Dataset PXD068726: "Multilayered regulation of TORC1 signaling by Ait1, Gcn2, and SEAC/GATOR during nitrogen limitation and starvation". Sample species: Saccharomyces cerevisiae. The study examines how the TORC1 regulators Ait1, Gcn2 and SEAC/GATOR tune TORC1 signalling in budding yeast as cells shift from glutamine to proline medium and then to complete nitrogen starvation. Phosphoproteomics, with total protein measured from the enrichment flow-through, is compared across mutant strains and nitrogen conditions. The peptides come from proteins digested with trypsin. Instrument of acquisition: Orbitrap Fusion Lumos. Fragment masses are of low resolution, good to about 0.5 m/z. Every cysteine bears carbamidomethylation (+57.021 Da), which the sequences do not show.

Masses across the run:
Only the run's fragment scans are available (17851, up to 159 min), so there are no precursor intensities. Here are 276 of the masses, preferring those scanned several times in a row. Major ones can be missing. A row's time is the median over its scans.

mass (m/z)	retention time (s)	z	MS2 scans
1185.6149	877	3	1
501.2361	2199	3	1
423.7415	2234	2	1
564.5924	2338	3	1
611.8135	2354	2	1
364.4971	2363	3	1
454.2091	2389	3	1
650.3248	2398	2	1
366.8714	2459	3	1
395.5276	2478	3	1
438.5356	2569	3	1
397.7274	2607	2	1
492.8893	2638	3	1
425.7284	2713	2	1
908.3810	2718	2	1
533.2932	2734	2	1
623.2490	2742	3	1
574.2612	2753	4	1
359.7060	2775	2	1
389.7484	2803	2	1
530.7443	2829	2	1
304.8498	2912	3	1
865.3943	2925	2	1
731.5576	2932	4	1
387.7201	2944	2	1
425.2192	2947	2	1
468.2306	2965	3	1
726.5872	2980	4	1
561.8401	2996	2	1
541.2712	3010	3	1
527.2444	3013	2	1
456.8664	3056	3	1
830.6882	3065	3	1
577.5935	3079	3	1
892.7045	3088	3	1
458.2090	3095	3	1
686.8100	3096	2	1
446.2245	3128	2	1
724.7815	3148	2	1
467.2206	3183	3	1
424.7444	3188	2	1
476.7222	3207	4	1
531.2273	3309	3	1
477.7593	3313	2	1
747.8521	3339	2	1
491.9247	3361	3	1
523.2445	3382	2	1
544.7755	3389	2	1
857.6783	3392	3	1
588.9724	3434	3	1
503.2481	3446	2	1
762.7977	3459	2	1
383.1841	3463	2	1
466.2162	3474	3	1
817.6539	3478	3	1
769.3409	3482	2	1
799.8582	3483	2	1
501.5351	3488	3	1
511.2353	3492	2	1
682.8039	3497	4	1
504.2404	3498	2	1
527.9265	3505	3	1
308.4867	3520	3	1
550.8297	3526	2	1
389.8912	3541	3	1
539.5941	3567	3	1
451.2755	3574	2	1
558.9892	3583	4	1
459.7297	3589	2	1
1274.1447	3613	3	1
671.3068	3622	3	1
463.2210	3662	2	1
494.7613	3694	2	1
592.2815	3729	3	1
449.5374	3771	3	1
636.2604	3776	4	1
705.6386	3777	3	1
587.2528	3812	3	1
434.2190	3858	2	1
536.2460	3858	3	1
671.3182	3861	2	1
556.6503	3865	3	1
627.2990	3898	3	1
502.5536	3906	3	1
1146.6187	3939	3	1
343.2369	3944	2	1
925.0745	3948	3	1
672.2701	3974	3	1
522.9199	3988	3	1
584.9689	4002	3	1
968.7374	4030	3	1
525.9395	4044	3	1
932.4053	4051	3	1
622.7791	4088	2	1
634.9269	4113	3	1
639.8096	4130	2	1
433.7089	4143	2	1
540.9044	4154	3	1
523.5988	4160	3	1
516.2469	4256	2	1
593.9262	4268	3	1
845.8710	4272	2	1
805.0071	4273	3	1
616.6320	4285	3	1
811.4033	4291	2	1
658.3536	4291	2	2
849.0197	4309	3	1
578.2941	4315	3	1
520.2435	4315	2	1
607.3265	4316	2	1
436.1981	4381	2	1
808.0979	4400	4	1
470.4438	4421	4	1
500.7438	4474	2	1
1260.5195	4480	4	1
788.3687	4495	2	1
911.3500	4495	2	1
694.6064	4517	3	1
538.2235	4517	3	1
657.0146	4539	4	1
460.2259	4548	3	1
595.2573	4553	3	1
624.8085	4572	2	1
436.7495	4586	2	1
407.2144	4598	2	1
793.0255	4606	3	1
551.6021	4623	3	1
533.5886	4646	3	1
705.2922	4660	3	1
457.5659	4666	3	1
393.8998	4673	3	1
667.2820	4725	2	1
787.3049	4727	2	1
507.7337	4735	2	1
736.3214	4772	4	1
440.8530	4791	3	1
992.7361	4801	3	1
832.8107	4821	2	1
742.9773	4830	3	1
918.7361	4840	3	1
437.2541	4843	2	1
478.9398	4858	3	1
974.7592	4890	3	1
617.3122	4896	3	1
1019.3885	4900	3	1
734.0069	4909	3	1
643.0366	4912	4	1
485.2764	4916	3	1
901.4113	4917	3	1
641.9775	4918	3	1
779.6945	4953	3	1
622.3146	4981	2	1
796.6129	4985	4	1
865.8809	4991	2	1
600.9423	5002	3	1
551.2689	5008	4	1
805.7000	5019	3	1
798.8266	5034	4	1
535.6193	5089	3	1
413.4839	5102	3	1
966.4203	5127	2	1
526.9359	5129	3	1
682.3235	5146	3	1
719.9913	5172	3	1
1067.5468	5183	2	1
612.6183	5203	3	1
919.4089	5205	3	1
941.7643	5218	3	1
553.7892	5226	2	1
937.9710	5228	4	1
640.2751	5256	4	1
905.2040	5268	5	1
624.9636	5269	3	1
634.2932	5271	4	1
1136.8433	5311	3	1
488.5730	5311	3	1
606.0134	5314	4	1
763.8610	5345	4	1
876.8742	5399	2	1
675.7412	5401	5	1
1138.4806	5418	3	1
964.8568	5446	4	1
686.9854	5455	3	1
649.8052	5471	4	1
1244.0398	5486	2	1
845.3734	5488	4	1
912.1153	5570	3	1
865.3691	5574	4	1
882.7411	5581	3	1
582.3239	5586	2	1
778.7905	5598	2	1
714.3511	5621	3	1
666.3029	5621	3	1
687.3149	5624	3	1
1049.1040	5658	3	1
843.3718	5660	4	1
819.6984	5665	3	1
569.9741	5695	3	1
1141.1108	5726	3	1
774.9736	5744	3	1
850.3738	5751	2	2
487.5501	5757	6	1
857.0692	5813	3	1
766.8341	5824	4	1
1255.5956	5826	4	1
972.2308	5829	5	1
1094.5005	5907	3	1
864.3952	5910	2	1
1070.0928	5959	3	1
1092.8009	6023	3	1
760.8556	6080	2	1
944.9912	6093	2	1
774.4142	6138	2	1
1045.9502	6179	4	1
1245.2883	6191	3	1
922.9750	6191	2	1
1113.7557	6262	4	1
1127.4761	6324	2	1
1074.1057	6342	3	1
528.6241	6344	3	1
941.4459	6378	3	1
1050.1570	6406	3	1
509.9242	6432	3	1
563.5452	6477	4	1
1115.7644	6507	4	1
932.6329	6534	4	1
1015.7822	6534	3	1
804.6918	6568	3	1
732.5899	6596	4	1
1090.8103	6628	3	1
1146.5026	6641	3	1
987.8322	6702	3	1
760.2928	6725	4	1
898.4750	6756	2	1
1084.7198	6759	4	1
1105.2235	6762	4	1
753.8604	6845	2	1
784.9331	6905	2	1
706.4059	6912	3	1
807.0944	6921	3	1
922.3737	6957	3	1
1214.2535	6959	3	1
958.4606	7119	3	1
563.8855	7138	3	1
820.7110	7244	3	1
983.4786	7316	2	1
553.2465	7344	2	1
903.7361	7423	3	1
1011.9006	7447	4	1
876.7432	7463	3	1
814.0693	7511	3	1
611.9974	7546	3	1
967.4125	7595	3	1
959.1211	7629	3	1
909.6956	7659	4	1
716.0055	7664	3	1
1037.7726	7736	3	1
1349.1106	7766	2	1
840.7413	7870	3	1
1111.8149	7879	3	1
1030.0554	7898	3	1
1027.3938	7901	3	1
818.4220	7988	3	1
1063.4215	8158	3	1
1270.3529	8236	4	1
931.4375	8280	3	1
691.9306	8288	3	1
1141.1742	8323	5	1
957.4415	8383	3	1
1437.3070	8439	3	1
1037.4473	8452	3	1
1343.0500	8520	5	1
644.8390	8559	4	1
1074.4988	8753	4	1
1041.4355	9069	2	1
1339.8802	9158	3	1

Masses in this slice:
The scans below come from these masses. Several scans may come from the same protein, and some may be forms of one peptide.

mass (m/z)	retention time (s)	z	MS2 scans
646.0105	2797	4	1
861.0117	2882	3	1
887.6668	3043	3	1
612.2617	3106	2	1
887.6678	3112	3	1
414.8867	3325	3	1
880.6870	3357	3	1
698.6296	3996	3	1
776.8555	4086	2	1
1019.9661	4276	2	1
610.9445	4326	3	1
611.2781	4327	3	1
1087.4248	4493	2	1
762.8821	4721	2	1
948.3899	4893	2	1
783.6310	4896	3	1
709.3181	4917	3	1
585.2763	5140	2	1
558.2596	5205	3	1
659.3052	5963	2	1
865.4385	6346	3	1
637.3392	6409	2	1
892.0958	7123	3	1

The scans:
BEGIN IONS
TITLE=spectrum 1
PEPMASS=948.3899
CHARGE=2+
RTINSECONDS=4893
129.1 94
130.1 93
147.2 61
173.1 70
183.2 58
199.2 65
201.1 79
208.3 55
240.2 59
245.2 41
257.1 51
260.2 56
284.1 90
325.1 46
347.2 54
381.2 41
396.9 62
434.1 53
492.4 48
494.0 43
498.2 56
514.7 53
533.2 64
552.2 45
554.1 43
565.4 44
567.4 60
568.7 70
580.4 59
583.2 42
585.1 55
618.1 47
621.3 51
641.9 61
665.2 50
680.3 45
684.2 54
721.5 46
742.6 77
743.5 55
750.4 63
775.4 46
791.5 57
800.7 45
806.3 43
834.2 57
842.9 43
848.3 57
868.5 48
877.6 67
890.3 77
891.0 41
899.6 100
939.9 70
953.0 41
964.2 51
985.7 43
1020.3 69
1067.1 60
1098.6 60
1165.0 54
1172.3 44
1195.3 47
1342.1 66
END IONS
Peak labels: 147.2: y1+, 260.2: y2+, 347.2: y3+, 434.1: y4+, 533.2: y5+, 199.2: b2+, 848.3: b7+, 129.1: y1-H2O+, 498.2: b5-H3PO4+, 750.4: b7-H3PO4+, 899.6: precursor-H3PO4++
Proposed peptide: TPDS[Phospho]DHDDVGDEVSSIK
Confidence in the match: more likely than not, 65%
Not ruled out: T[Phospho]PDSDHDDVGDEVSSIK [less likely, 30%]
Too few site-determining ions to place the modification firmly.
Source protein: 1-phosphatidylinositol 3-phosphate 5-kinase FAB1 (FAB1, P34756)

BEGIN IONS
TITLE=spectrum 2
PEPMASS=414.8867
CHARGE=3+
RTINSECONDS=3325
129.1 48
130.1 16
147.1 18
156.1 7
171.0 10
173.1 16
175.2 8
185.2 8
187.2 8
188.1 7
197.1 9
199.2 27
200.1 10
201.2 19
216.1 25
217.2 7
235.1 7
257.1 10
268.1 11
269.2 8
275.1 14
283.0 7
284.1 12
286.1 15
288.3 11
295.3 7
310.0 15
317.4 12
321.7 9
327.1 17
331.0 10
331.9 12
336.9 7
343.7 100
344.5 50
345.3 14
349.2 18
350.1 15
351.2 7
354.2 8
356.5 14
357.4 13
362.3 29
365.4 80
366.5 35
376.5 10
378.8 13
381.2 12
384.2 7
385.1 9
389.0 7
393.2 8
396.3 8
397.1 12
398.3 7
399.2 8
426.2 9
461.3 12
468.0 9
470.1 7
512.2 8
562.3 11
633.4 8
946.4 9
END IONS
Peak labels: 147.1: y1+, 275.1: y2+, 362.3: y3+, 461.3: y4+, 562.3: y5+, 633.4: y6+, 317.4: y6++, 129.1: y1-H2O+, 310.0: b3-H3PO4+, 397.1: b4-H3PO4+, 512.2: b5-H3PO4+, 257.1: y2-H2O+ or b5-H3PO4++
Proposed peptide: IIT[Phospho]SDATVSKK
Confidence in the match: about even, 40%
Not ruled out: ILT[Phospho]SDATVSKK [less likely, 25%]; ILTS[Phospho]DATVSKK [less likely, 20%]; ILTSDAT[Phospho]VSKK [less likely, 10%]
Source protein: Protein ECM3 (ECM3, Q99252) (or a close relative)

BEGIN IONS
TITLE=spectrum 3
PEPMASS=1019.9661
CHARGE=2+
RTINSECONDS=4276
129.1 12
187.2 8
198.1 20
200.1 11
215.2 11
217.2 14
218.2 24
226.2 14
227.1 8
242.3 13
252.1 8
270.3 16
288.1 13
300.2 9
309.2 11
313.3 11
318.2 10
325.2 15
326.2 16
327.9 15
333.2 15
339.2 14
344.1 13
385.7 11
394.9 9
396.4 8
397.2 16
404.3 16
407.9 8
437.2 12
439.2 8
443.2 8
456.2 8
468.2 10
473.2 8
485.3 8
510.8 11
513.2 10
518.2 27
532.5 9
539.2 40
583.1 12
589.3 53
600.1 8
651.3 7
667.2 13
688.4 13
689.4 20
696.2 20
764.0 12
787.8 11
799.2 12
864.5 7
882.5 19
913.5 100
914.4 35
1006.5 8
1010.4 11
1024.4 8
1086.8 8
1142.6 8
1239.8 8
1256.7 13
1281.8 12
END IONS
Peak labels: 218.2: y2+, 333.2: y3+, 404.3: y4+, 518.2: y5+, 589.3: y6+, 688.4: y7+, 913.5: y9+, 1142.6: y11+, 1256.7: y12+, 288.1: b3+, 129.1: y1-H2O+, 200.1: y2-H2O+, 1024.4: y10-NH3+, 270.3: b3-H2O+, 437.2: b4-H2O+, 914.4: y9+ 13C
Proposed peptide: TSVS[Phospho]EAQNTQPQVANADAK
Confidence in the match: more likely than not, 70%
Not ruled out: TS[Phospho]VSEAQNTQPQVANADAK [less likely, 20%]; T[Phospho]SVSEAQNTQPQVANADAK [less likely, 5%]
Too few site-determining ions to place the modification firmly.
Source protein: Negative regulator of sporulation MDS3 (MDS3, P53094)

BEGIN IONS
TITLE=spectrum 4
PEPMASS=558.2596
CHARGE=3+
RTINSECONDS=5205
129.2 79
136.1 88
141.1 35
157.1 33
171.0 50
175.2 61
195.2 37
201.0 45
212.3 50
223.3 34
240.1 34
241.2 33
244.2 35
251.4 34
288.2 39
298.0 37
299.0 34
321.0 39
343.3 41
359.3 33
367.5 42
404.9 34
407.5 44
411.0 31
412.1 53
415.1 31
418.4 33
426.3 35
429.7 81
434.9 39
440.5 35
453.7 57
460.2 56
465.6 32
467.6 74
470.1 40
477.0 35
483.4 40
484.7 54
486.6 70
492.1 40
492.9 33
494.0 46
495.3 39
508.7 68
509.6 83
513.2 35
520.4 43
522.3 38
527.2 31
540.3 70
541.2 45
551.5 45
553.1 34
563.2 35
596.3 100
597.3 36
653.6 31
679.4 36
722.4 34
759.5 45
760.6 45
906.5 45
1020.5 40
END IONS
Peak labels: 175.2: y1+, 288.2: y2+, 596.3: y5+, 759.5: y6+, 906.5: y7+, 453.7: y7++, 1020.5: y8+, 157.1: b2-H3PO4+ or y1-H2O+, 136.1: imm Y, 597.3: y5+ 13C
Proposed peptide: SS[Phospho]TVTPNFYGNHLR
Confidence in the match: about even, 50%
Not ruled out: S[Phospho]STVTPNFYGNHLR [less likely, 35%]; SSTVT[Phospho]PNFYGNHLR [less likely, 5%]
Too few site-determining ions to place the modification firmly.
Source protein: Maintenance of telomere capping protein 5 (MTC5, Q03897)

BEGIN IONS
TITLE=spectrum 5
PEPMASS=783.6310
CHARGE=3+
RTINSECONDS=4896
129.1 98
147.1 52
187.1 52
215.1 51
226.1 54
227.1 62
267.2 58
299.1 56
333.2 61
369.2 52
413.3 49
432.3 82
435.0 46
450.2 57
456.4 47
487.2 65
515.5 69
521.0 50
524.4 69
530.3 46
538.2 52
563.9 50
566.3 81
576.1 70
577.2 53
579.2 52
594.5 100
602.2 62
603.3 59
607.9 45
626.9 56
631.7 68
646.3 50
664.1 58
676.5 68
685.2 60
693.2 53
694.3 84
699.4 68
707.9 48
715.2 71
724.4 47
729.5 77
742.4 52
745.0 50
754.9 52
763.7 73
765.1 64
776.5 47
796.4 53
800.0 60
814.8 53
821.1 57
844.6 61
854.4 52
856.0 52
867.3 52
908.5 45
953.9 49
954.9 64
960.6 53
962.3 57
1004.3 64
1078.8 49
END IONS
Peak labels: 147.1: y1+, 333.2: y3+, 432.3: y4+, 579.2: y5+, 694.3: y6+, 908.5: y8+, 267.2: b2+, 129.1: y1-H2O+, 729.5: b12-H3PO4++
Proposed peptide: EHES[Phospho]EFDEQDNDVDM[Oxidation]VGEK isolated at M+1
Confidence in the match: almost certain, 99%
Source protein: E3 ubiquitin-protein ligase UBR1 (UBR1, P19812)

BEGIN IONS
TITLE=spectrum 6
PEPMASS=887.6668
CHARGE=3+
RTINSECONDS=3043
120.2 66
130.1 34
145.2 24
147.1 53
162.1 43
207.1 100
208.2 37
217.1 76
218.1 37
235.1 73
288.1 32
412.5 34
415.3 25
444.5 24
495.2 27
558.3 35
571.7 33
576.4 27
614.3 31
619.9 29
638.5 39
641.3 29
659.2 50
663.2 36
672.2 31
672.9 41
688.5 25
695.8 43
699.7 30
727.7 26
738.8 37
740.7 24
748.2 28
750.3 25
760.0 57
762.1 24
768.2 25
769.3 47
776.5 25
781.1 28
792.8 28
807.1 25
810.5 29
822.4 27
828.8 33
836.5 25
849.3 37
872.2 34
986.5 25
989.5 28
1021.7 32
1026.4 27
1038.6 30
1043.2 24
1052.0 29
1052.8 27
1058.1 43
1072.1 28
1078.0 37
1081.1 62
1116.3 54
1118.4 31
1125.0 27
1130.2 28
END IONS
Peak labels: 147.1: y1+, 872.2: y7+, 807.1: y13++, 1078.0: y18++, 235.1: b2+, 810.5: b9+, 415.3: y4-H3PO4+, 495.2: y4-H2O+, 659.2: y6-H3PO4+, 288.1: b3-H2O+, 207.1: a2+, 120.2: imm F
Proposed peptide: FSAGSGSESHTESSRS[Phospho]DDEDS[Phospho]QAK
Confidence in the match: about even, 40%
Not ruled out: FSAGSGSESHTESS[Phospho]RSDDEDS[Phospho]QAK [less likely, 35%]; FSAGSGSESHTES[Phospho]SRSDDEDS[Phospho]QAK [less likely, 5%]
Too few site-determining ions to place the modification firmly.
Source protein: Peroxisomal membrane protein PEX25 (PEX25, Q02969), if the peptide is right

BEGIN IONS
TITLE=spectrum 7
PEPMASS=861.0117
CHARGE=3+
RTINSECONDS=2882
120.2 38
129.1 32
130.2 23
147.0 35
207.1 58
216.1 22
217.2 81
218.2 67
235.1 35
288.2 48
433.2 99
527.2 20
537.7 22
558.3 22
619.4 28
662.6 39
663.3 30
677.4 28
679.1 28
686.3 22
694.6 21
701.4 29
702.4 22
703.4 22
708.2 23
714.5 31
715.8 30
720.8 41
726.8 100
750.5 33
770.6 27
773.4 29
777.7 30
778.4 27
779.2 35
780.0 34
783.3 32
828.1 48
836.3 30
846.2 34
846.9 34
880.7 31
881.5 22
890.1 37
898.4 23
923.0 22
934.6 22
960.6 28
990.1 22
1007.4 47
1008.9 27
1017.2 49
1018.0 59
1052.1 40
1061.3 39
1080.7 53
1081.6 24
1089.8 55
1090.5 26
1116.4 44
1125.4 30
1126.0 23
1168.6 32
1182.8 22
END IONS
Peak labels: 147.0: y1+, 218.2: y2+, 433.2: y4+, 677.4: y6+, 619.4: y11++, 662.6: y12++, 783.3: y22+++, 235.1: b2+, 1182.8: b22++, 129.1: y1-H2O+, 207.1: a2+, 217.2: y4++ or b2-H2O+, 846.2: y15++ or b17-H3PO4++, 828.1: precursor-H3PO4+++, 120.2: imm F
Proposed peptide: FSAGSGSES[Phospho]HTESSRSDDEDSQAK
Confidence in the match: more likely than not, 75%
Not ruled out: FSAGSGSESHT[Phospho]ESSRSDDEDSQAK [less likely, 5%]
Too few site-determining ions to place the modification firmly.
Source protein: Peroxisomal membrane protein PEX25 (PEX25, Q02969)

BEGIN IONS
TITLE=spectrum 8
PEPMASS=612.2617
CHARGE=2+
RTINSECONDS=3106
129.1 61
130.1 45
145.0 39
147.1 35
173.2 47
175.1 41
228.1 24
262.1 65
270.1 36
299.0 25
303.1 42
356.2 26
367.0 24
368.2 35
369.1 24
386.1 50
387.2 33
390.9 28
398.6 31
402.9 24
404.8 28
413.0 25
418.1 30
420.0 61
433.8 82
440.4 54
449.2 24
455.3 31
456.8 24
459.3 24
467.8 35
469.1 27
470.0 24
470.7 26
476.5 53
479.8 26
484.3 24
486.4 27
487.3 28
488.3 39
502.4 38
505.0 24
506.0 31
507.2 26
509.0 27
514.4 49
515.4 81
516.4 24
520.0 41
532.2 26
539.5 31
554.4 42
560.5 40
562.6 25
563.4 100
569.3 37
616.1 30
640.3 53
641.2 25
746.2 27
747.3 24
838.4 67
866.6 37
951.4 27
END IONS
Peak labels: 303.1: y2+, 440.4: y3+, 569.3: y4+, 640.3: y5+, 838.4: y7-H3PO4+, 520.0: y9-H3PO4++, 147.1: a2+, 175.1: y1+ or b2+, 476.5: b9-H3PO4++ or y8-H3PO4++, 951.4: b9-H3PO4+ or y8-H3PO4+, 563.4: precursor-H3PO4++, 641.2: y5+ 13C
Proposed peptide: SSIS[Phospho]EAEHQR
Confidence in the match: highly likely, 90%
Source protein: Negative regulator of sporulation MDS3 (MDS3, P53094)

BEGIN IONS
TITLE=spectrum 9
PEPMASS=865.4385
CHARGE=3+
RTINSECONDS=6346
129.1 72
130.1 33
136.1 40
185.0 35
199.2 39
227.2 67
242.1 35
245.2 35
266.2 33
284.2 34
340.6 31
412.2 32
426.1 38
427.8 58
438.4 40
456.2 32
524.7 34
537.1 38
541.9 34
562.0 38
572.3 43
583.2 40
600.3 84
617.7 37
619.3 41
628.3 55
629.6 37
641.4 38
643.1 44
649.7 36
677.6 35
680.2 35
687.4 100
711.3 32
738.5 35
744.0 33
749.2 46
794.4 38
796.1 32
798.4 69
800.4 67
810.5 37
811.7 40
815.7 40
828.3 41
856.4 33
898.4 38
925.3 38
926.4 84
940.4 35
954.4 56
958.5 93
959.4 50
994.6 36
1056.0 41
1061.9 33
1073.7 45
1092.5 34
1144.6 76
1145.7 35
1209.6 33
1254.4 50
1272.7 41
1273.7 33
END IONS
Peak labels: 600.3: y5+, 687.4: y6+, 800.4: y7+, 958.5: y9+, 1073.7: y10+, 1144.6: y11+, 1272.7: y12+, 583.2: b5+, 798.4: b7+, 926.4: b9+, 1209.6: b12+, 954.4: b19++, 1092.5: b11-H2O+, 959.4: y9+ 13C, 1145.7: y11+ 13C, 1273.7: y12+ 13C
Proposed peptide: KSS[Phospho]ISSQGAPSVLQADGTISPNLTR
Confidence in the match: less likely, 25%
Not ruled out: KSSISS[Phospho]QGAPSVLQADGTISPNLTR [less likely, 25%]; KSSIS[Phospho]SQGAPSVLQADGTISPNLTR [less likely, 25%]; KS[Phospho]SISSQGAPSVLQADGTISPNLTR [less likely, 20%]
Too few site-determining ions to place the modification firmly.
Source protein: Protein ECM3 (ECM3, Q99252)

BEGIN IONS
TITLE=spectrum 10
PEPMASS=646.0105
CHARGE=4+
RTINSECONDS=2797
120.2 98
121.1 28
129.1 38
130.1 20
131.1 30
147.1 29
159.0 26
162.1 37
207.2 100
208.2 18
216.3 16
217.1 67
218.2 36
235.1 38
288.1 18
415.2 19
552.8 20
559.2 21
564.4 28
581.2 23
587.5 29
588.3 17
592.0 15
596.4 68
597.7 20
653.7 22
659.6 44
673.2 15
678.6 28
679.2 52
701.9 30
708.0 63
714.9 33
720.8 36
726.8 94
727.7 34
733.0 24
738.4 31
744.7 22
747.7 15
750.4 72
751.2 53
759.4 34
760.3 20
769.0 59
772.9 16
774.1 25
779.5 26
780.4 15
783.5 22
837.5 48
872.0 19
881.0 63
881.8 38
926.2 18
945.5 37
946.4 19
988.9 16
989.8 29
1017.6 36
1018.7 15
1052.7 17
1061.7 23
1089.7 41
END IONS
Peak labels: 147.1: y1+, 759.4: y21+++, 235.1: b2+, 129.1: y1-H2O+, 415.2: y4-H3PO4+, 653.7: y12-H3PO4++, 769.0: y14-H3PO4++, 837.5: y15-H3PO4++, 881.0: y16-H3PO4++, 945.5: y17-H3PO4++, 988.9: y18-H3PO4++, 1017.6: y19-H3PO4++, 217.1: b2-H2O+, 288.1: b3-H2O+, 207.2: a2+, 120.2: imm F
Proposed peptide: FSAGSGSESHTESSRSDDEDS[Phospho]QAK
Confidence in the match: almost certain, 99%
Source protein: Peroxisomal membrane protein PEX25 (PEX25, Q02969)

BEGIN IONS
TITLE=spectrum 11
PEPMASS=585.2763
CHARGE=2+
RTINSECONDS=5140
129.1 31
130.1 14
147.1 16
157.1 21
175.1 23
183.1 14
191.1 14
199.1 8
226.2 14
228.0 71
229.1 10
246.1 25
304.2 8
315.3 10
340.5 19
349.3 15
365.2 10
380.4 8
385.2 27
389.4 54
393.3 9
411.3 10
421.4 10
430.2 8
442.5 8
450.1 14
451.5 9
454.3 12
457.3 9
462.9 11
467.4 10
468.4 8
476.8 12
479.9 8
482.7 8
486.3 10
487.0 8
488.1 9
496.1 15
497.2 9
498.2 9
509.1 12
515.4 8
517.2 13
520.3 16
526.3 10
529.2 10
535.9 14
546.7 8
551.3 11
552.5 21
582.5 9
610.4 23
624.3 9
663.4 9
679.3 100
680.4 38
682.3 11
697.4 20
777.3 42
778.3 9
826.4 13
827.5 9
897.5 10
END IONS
Peak labels: 385.2: y3+, 777.3: y6+, 389.4: y6++, 462.9: y7++, 246.1: b3+, 393.3: b4+, 454.3: y4-H3PO4+, 679.3: y6-H3PO4+, 826.4: y7-H3PO4+, 147.1: a2+, 365.2: a4+, 157.1: b2-H2O+ or y1-H2O+, 175.1: y1+ or b2+, 897.5: b9-H3PO4+ or y8-H3PO4+, 778.3: y6+ 13C, 827.5: y7-H3PO4+ 13C
Proposed peptide: SSAFPQS[Phospho]PIR
Confidence in the match: almost certain, 99%
Source protein: Negative regulator of sporulation MDS3 (MDS3, P53094)

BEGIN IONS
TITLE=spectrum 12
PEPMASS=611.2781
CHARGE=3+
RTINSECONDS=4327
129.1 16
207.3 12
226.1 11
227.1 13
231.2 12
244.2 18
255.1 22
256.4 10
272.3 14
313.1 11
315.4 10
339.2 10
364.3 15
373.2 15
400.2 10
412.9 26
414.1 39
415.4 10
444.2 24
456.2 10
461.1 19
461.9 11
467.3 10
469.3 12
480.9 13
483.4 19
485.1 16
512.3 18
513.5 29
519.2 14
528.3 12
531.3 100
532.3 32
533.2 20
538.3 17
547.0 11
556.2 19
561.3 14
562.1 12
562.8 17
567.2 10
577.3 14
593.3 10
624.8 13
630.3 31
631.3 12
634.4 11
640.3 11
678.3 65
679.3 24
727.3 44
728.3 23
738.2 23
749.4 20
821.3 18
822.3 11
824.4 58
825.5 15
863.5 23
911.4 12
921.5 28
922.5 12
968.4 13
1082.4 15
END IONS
Peak labels: 272.3: y2+, 373.2: y3+, 444.2: y4+, 531.3: y5+, 678.3: y6+, 749.4: y7+, 863.5: y8+, 244.2: b2+, 738.2: b6+, 968.4: b8+, 1082.4: b9+, 577.3: b10++, 255.1: y2-NH3+, 226.1: b2-H2O+, 227.1: b2-NH3+, 414.1: b4-H3PO4+, 640.3: b6-H3PO4+, 821.3: b7-H2O+, 528.3: b10-H3PO4++, 129.1: a1+, 532.3: y5+ 13C, 679.3: y6+ 13C
Proposed peptide: RSST[Phospho]PETENAFSATPR isolated at M+1
Confidence in the match: about even, 50%
Not ruled out: RSS[Phospho]TPETENAFSATPR isolated at M+1 [less likely, 35%]; RS[Phospho]STPETENAFSATPR isolated at M+1 [less likely, 10%]
Too few site-determining ions to place the modification firmly.
Source protein: Negative regulator of sporulation MDS3 (MDS3, P53094)

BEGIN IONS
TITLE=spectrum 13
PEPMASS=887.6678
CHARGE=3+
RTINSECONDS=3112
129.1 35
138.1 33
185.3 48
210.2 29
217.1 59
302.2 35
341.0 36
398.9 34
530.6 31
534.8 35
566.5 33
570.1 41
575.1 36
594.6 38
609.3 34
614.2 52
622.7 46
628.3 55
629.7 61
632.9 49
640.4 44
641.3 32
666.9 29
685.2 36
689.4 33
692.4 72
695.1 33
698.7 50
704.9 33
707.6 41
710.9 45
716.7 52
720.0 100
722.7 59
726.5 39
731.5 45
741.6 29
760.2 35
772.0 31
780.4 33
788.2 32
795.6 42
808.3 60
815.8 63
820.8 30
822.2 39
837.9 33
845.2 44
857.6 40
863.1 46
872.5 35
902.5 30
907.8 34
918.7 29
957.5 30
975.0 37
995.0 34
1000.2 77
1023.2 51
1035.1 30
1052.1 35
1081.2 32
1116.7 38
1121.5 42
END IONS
Peak labels: 628.3: y5+, 872.5: y7+, 632.9: b13++, 716.7: b14++, 837.9: b16++, 129.1: y1-H2O+
Proposed peptide: FSAGSGSESHTESS[Phospho]RSDDEDS[Phospho]QAK
Confidence in the match: less likely, 15%
Not ruled out: FS[Phospho]AGSGSESHTESSRSDDEDS[Phospho]QAK [less likely, 15%]; FSAGSGSESHTESSRS[Phospho]DDEDS[Phospho]QAK [less likely, 15%]; FSAGSGSESHTES[Phospho]SRSDDEDS[Phospho]QAK [less likely, 10%]
Too few site-determining ions to place the modification firmly.
Source protein: Peroxisomal membrane protein PEX25 (PEX25, Q02969), if the peptide is right

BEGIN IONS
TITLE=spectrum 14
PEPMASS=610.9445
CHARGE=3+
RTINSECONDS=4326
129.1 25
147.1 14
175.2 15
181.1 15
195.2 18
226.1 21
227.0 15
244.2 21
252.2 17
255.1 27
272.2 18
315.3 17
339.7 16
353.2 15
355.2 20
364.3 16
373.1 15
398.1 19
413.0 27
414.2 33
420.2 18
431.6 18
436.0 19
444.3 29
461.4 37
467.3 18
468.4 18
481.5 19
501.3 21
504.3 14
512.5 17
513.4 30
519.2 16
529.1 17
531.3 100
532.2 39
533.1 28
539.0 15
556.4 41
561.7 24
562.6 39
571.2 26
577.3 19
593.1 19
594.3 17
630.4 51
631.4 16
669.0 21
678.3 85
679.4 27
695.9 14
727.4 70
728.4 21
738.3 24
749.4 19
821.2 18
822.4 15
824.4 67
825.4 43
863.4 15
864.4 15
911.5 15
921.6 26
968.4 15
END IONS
Peak labels: 175.2: y1+, 272.2: y2+, 373.1: y3+, 444.3: y4+, 531.3: y5+, 678.3: y6+, 749.4: y7+, 863.4: y8+, 244.2: b2+, 738.3: b6+, 420.2: b7++, 968.4: b8+, 577.3: b10++, 255.1: y2-NH3+, 355.2: y3-H2O+, 226.1: b2-H2O+, 414.2: b4-H3PO4+, 821.2: b7-H2O+, 436.0: b8-H3PO4++, 129.1: a1+, 532.2: y5+ 13C, 679.4: y6+ 13C
Proposed peptide: RSST[Phospho]PETENAFSATPR
Confidence in the match: about even, 50%
Not ruled out: RSS[Phospho]TPETENAFSATPR [less likely, 35%]; RS[Phospho]STPETENAFSATPR [less likely, 15%]
Too few site-determining ions to place the modification firmly.
Source protein: Negative regulator of sporulation MDS3 (MDS3, P53094)

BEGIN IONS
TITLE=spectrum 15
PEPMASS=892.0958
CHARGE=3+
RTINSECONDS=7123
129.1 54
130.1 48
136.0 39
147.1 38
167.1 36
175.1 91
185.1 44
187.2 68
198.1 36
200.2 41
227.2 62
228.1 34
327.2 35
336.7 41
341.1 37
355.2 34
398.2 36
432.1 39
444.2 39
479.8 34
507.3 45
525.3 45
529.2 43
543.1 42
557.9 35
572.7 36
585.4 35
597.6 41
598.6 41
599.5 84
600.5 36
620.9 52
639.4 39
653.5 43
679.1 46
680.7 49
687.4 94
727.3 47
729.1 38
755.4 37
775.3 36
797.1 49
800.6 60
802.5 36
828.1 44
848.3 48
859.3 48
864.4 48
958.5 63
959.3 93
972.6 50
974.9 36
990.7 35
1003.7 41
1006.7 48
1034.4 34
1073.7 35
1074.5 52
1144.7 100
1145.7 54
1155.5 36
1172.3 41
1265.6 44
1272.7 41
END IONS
Peak labels: 175.1: y1+, 687.4: y6+, 958.5: y9+, 1073.7: y10+, 1144.7: y11+, 1272.7: y12+, 398.2: b4-H3PO4+, 355.2: a3+, 1145.7: y11+ 13C
Proposed peptide: KSS[Phospho]ISSQGAPS[Phospho]VLQADGTISPNLTR
Confidence in the match: less likely, 15%
Not ruled out: KS[Phospho]SISSQGAPS[Phospho]VLQADGTISPNLTR [less likely, 15%]; KSSIS[Phospho]SQGAPS[Phospho]VLQADGTISPNLTR [less likely, 10%]; KSS[Phospho]IS[Phospho]SQGAPSVLQADGTISPNLTR [less likely, 10%]
Too few site-determining ions to place the modification firmly.
Source protein: Protein ECM3 (ECM3, Q99252), if the peptide is right

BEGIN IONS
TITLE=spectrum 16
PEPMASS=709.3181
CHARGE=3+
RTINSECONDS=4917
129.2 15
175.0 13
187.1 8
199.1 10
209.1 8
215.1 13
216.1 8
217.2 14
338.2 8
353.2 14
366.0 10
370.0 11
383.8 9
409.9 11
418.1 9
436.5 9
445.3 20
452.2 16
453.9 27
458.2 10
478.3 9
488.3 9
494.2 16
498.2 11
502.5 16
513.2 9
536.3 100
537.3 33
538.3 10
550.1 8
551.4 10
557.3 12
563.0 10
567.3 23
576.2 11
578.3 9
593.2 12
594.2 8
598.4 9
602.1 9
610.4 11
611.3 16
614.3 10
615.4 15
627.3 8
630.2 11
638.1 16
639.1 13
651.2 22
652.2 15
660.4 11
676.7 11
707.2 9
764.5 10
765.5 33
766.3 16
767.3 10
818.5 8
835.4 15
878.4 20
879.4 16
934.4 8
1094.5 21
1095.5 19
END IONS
Peak labels: 175.0: y1+, 338.2: y2+, 536.3: y4+, 651.2: y5+, 765.5: y6+, 878.4: y7+, 1094.5: y9+, 353.2: b3+, 452.2: b4+, 567.3: b5+, 199.1: b2-NH3+, 934.4: b9-H3PO4+, 551.4: b10-H2O++, 835.4: b8-H3PO4+ or b15-H2O++, 676.7: precursor-H3PO4+++, 537.3: y4+ 13C
Proposed peptide: TNHVDAQS[Phospho]VSELNDPTYR
Confidence in the match: highly likely, 90%
Not ruled out: TNHVDAQSVS[Phospho]ELNDPTYR [less likely, 5%]
Too few site-determining ions to place the modification firmly.
Source protein: Protein ECM3 (ECM3, Q99252)

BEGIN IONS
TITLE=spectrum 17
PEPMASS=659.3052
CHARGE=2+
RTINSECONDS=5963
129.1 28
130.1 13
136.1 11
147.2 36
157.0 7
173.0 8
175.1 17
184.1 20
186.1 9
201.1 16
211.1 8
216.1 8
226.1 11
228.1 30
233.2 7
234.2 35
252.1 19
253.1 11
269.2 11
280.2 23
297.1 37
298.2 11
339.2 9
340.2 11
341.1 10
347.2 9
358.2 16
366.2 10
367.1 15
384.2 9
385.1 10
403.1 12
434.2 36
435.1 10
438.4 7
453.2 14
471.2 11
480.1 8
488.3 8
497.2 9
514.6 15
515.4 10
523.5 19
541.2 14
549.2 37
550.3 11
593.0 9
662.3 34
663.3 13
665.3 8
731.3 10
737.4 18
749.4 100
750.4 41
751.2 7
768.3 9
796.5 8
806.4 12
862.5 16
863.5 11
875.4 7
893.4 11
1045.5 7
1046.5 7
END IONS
Peak labels: 234.2: y2+, 347.2: y3+, 434.2: y4+, 549.2: y5+, 662.3: y6+, 749.4: y7+, 862.5: y8+, 175.1: b2+, 129.1: y1-H2O+, 216.1: y2-H2O+, 1045.5: y10-H3PO4+, 523.5: y10-H3PO4++, 157.0: b2-H2O+, 358.2: b4-H3PO4+, 471.2: b5-H3PO4+, 541.2: a5+, 147.2: y1+ or a2+, 435.1: y4+ 13C, 550.3: y5+ 13C, 663.3: y6+ 13C, 750.4: y7+ 13C, 863.5: y8+ 13C
Proposed peptide: SSS[Phospho]NLSLDSLSK
Confidence in the match: highly likely, 85%
Not ruled out: SS[Phospho]SNLSLDSLSK [less likely, 5%]
Too few site-determining ions to place the modification firmly.
Source protein: RNA-binding protein PIN4 (PIN4, P34217)

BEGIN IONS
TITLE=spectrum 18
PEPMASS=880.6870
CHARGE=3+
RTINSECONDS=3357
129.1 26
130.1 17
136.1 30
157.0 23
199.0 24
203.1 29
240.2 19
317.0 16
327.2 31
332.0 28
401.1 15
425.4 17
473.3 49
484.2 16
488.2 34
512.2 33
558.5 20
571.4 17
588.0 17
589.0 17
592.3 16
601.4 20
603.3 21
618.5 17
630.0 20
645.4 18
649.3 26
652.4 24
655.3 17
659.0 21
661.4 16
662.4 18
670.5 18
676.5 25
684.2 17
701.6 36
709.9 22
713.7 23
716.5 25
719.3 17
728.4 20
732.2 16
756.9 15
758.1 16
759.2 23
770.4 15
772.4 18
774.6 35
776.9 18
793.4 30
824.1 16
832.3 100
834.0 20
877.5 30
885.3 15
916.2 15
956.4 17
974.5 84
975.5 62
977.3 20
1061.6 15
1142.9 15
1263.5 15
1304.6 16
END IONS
Peak labels: 473.3: y4+, 661.4: y6+, 877.5: y8+, 974.5: y9+, 588.0: y16+++, 203.1: b2+, 649.3: b12++, 834.0: b15++, 956.4: y9-H2O+, 832.3: y16-H3PO4++, 401.1: b4-H2O+, 603.3: b6-H2O+, 732.2: b7-H2O+, 975.5: y9+ 13C
Proposed peptide: SDSESDEESDESSTT[Phospho]PTDSTPTKK
Confidence in the match: less likely, 25%
Not ruled out: SDSESDEESDES[Phospho]STTPTDSTPTKK [less likely, 20%]; SDSESDEES[Phospho]DESSTTPTDSTPTKK [less likely, 15%]; SDSES[Phospho]DEESDESSTTPTDSTPTKK [less likely, 10%]
Too few site-determining ions to place the modification firmly.
Source protein: Ceramide synthase LAC1 (LAC1, P28496), if the peptide is right

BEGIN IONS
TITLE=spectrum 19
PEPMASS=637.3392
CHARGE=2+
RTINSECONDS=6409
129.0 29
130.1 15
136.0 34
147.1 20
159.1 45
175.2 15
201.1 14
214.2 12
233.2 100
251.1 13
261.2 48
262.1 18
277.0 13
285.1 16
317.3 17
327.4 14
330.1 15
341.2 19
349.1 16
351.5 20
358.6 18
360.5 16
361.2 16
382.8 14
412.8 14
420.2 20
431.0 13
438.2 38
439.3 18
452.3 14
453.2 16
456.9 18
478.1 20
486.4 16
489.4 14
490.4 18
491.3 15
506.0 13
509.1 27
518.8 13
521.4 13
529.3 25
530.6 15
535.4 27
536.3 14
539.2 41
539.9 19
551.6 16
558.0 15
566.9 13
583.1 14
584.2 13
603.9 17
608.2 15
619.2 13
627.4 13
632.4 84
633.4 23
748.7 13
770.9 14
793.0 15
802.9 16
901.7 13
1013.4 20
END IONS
Peak labels: 147.1: y1+, 341.2: y3+, 438.2: y4+, 535.4: y5+, 632.4: y6+, 1013.4: y9+, 261.2: b2+, 420.2: y4-H2O+, 233.2: a2+, 633.4: y6+ 13C
Proposed peptide: LFIST[Phospho]PPPPPK
Confidence in the match: more likely than not, 65%
Not ruled out: LFIS[Phospho]TPPPPPK [less likely, 35%]
Too few site-determining ions to place the modification firmly.
Source protein: 1-phosphatidylinositol 3-phosphate 5-kinase FAB1 (FAB1, P34756)

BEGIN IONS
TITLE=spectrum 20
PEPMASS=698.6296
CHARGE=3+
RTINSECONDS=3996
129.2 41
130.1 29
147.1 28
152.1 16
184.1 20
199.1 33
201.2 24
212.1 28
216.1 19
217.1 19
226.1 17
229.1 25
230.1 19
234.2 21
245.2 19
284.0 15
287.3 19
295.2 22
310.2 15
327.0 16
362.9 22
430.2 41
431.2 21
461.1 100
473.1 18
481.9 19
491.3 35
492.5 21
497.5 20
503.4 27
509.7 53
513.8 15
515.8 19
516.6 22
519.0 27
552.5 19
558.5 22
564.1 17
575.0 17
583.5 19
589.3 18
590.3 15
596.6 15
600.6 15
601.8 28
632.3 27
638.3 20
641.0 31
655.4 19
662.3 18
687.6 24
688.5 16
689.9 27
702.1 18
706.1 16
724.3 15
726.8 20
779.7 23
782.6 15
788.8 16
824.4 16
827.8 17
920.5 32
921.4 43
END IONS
Peak labels: 147.1: y1+, 234.2: y2+, 430.2: y4+, 655.4: y6+, 921.4: y8+, 509.7: y9++, 632.3: y11++, 229.1: b2+, 473.1: b4+, 129.2: y1-H2O+, 217.1: y2-NH3+, 920.5: y9-H3PO4+, 327.0: b3-NH3+, 216.1: y2-H2O+ or y4++, 461.1: y9-H3PO4++ or y8++
Proposed peptide: NNDEEDDEDPVS[Phospho]PKPVSK
Confidence in the match: almost certain, 99%
Source protein: Negative regulator of sporulation MDS3 (MDS3, P53094)

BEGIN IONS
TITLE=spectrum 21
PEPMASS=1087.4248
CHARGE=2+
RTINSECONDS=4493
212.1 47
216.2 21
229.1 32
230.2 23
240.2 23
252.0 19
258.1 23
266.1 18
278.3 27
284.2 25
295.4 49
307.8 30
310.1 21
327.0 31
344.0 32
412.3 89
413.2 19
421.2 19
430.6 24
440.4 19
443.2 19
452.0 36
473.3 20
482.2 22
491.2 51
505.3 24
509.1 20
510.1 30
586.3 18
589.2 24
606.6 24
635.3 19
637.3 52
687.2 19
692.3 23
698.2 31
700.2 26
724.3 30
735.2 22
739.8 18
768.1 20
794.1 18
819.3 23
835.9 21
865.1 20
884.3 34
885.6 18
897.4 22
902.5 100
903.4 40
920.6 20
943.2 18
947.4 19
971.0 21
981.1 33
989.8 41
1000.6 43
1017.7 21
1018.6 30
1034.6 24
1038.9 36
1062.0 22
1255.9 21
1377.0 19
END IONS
Compared with scan 20, this peptide measures about 79.97 Da heavier. Shared peaks include scan 20's b2+ and b4+. Shifted by that mass: that scan's y4+ to 510.1, y6+ to 735.2.
Peak labels: 510.1: y4+, 735.2: y6+, 902.5: y7+, 229.1: b2+, 344.0: b3+, 473.3: b4+, 216.2: y2-H3PO4+, 412.3: y4-H3PO4+, 637.3: y6-H3PO4+, 1000.6: y9-H3PO4+, 212.1: b2-NH3+, 327.0: b3-NH3+, 700.2: b6-NH3+, 943.2: b8-H2O+, 1038.9: precursor-H3PO4++, 903.4: y7+ 13C
Proposed peptide: NNDEEDDEDPVS[Phospho]PKPVS[Phospho]K
Confidence in the match: almost certain, 99%
Source protein: Negative regulator of sporulation MDS3 (MDS3, P53094)

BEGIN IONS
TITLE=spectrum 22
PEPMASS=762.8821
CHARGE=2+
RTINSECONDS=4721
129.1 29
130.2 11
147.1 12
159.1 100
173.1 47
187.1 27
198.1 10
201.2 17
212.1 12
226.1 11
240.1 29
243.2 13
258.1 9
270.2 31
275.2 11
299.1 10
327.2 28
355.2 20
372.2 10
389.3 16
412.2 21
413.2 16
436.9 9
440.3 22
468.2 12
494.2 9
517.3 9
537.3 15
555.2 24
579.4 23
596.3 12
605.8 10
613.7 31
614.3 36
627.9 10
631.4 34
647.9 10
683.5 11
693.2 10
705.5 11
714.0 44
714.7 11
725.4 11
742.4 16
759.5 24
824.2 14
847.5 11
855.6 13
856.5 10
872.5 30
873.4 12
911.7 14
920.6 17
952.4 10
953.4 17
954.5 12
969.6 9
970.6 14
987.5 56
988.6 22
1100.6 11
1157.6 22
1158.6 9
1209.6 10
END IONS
Peak labels: 147.1: y1+, 275.2: y2+, 389.3: y3+, 517.3: y4+, 631.4: y5+, 759.5: y6+, 872.5: y7+, 436.9: y7++, 987.5: y8+, 1100.6: y9+, 1157.6: y10+, 579.4: y10++, 201.2: b2+, 129.1: y1-H2O+, 742.4: y6-NH3+, 969.6: y8-H2O+, 613.7: y11-H3PO4++, 270.2: b3-H3PO4+, 327.2: b4-H3PO4+, 440.3: b5-H3PO4+, 555.2: b6-H3PO4+, 173.1: a2+, 714.0: precursor-H3PO4++, 873.4: y7+ 13C, 988.6: y8+ 13C, 1158.6: y10+ 13C
Proposed peptide: SLS[Phospho]GLDLQNQNKK
Confidence in the match: almost certain, 98%
Source protein: RNA-binding protein PIN4 (PIN4, P34217)

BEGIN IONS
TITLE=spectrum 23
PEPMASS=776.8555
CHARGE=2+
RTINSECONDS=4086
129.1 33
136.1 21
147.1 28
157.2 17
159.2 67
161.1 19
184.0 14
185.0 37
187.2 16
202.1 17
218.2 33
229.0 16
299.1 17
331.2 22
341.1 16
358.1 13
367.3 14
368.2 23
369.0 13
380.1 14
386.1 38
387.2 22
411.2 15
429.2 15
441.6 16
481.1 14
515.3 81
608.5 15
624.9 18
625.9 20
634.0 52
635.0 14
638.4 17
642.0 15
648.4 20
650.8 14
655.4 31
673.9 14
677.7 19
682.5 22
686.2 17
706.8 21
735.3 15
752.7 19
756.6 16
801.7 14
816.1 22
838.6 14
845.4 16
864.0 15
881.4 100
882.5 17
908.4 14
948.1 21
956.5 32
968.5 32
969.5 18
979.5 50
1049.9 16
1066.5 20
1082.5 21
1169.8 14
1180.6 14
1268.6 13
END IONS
Peak labels: 147.1: y1+, 218.2: y2+, 331.2: y3+, 515.3: y5+, 979.5: y9+, 1066.5: y10+, 1180.6: y11+, 129.1: y1-H2O+, 655.4: y7-H3PO4+, 881.4: y9-H3PO4+, 968.5: y10-H3PO4+, 1082.5: y11-H3PO4+, 634.0: y13-H3PO4++, 161.1: a2+, 969.5: y10-H3PO4+ 13C
Proposed peptide: TSPSNSPEAS[Phospho]PSLAK
Confidence in the match: almost certain, 98%
Source protein: E3 ubiquitin-protein ligase UBR1 (UBR1, P19812)

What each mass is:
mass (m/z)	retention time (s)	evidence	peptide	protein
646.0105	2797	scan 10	FSAGSGSESHTESSRSDDEDS[Phospho]QAK	PEX25
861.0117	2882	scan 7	FSAGSGSES[Phospho]HTESSRSDDEDSQAK (site uncertain)	PEX25
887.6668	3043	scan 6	FSAGSGSESHTESSRS[Phospho]DDEDS[Phospho]QAK (only a guess)	PEX25, if the peptide is right
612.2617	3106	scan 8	SSIS[Phospho]EAEHQR	MDS3
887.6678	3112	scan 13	FSAGSGSESHTESS[Phospho]RSDDEDS[Phospho]QAK (only a guess)	PEX25, if the peptide is right
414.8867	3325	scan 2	IIT[Phospho]SDATVSKK (site uncertain)	ECM3 (or a close relative)
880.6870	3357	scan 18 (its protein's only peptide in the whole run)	SDSESDEESDESSTT[Phospho]PTDSTPTKK (only a guess)	LAC1, if the peptide is right (rests on one peptide)
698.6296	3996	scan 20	NNDEEDDEDPVS[Phospho]PKPVSK	MDS3
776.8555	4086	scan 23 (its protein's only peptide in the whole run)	TSPSNSPEAS[Phospho]PSLAK	UBR1 (rests on one peptide)
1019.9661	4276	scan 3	TSVS[Phospho]EAQNTQPQVANADAK (site uncertain)	MDS3
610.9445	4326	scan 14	RSST[Phospho]PETENAFSATPR (site uncertain)	MDS3
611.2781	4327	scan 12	RSST[Phospho]PETENAFSATPR isolated at M+1 (site uncertain)	MDS3
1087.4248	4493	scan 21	NNDEEDDEDPVS[Phospho]PKPVS[Phospho]K	MDS3
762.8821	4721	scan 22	SLS[Phospho]GLDLQNQNKK	PIN4
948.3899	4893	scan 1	TPDS[Phospho]DHDDVGDEVSSIK (site uncertain)	FAB1
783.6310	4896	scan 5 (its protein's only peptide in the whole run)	EHES[Phospho]EFDEQDNDVDM[Oxidation]VGEK isolated at M+1	UBR1 (rests on one peptide)
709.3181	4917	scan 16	TNHVDAQS[Phospho]VSELNDPTYR (site uncertain)	ECM3
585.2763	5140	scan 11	SSAFPQS[Phospho]PIR	MDS3
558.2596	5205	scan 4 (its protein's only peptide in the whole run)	SS[Phospho]TVTPNFYGNHLR (site uncertain)	MTC5 (rests on one peptide)
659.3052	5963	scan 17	SSS[Phospho]NLSLDSLSK (site uncertain)	PIN4
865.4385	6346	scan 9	KSS[Phospho]ISSQGAPSVLQADGTISPNLTR (site uncertain)	ECM3
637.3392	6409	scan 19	LFIST[Phospho]PPPPPK (site uncertain)	FAB1
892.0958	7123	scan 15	KSS[Phospho]ISSQGAPS[Phospho]VLQADGTISPNLTR (only a guess)	ECM3, if the peptide is right

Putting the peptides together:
- Scans 1 and 19: 2 peptides of 1-phosphatidylinositol 3-phosphate 5-kinase FAB1 (FAB1, P34756). These scans cover residues 183-199 and 388-398 of its 2278 residues.
- Scans 2, 9 and 16: 3 peptides of Protein ECM3 (ECM3, Q99252). These scans cover residues 271-288, 348-372 and 387-397 of its 613 residues. 1 of the peptides could also come from a close relative. Scan 15 may belong here too.
- Scans 3, 8, 11, 12, 14, 20 and 21: 5 peptides of Negative regulator of sporulation MDS3 (MDS3, P53094). These scans cover residues 636-654, 682-699, 769-778, 917-932 and 1381-1390 of its 1487 residues.
- Scans 5 and 23: 2 peptides of E3 ubiquitin-protein ligase UBR1 (UBR1, P19812). These scans cover residues 291-305 and 1193-1211 of its 1950 residues.
- Scans 17 and 22: 2 peptides of RNA-binding protein PIN4 (PIN4, P34217). These scans cover residues 189-200 and 653-665 of its 668 residues.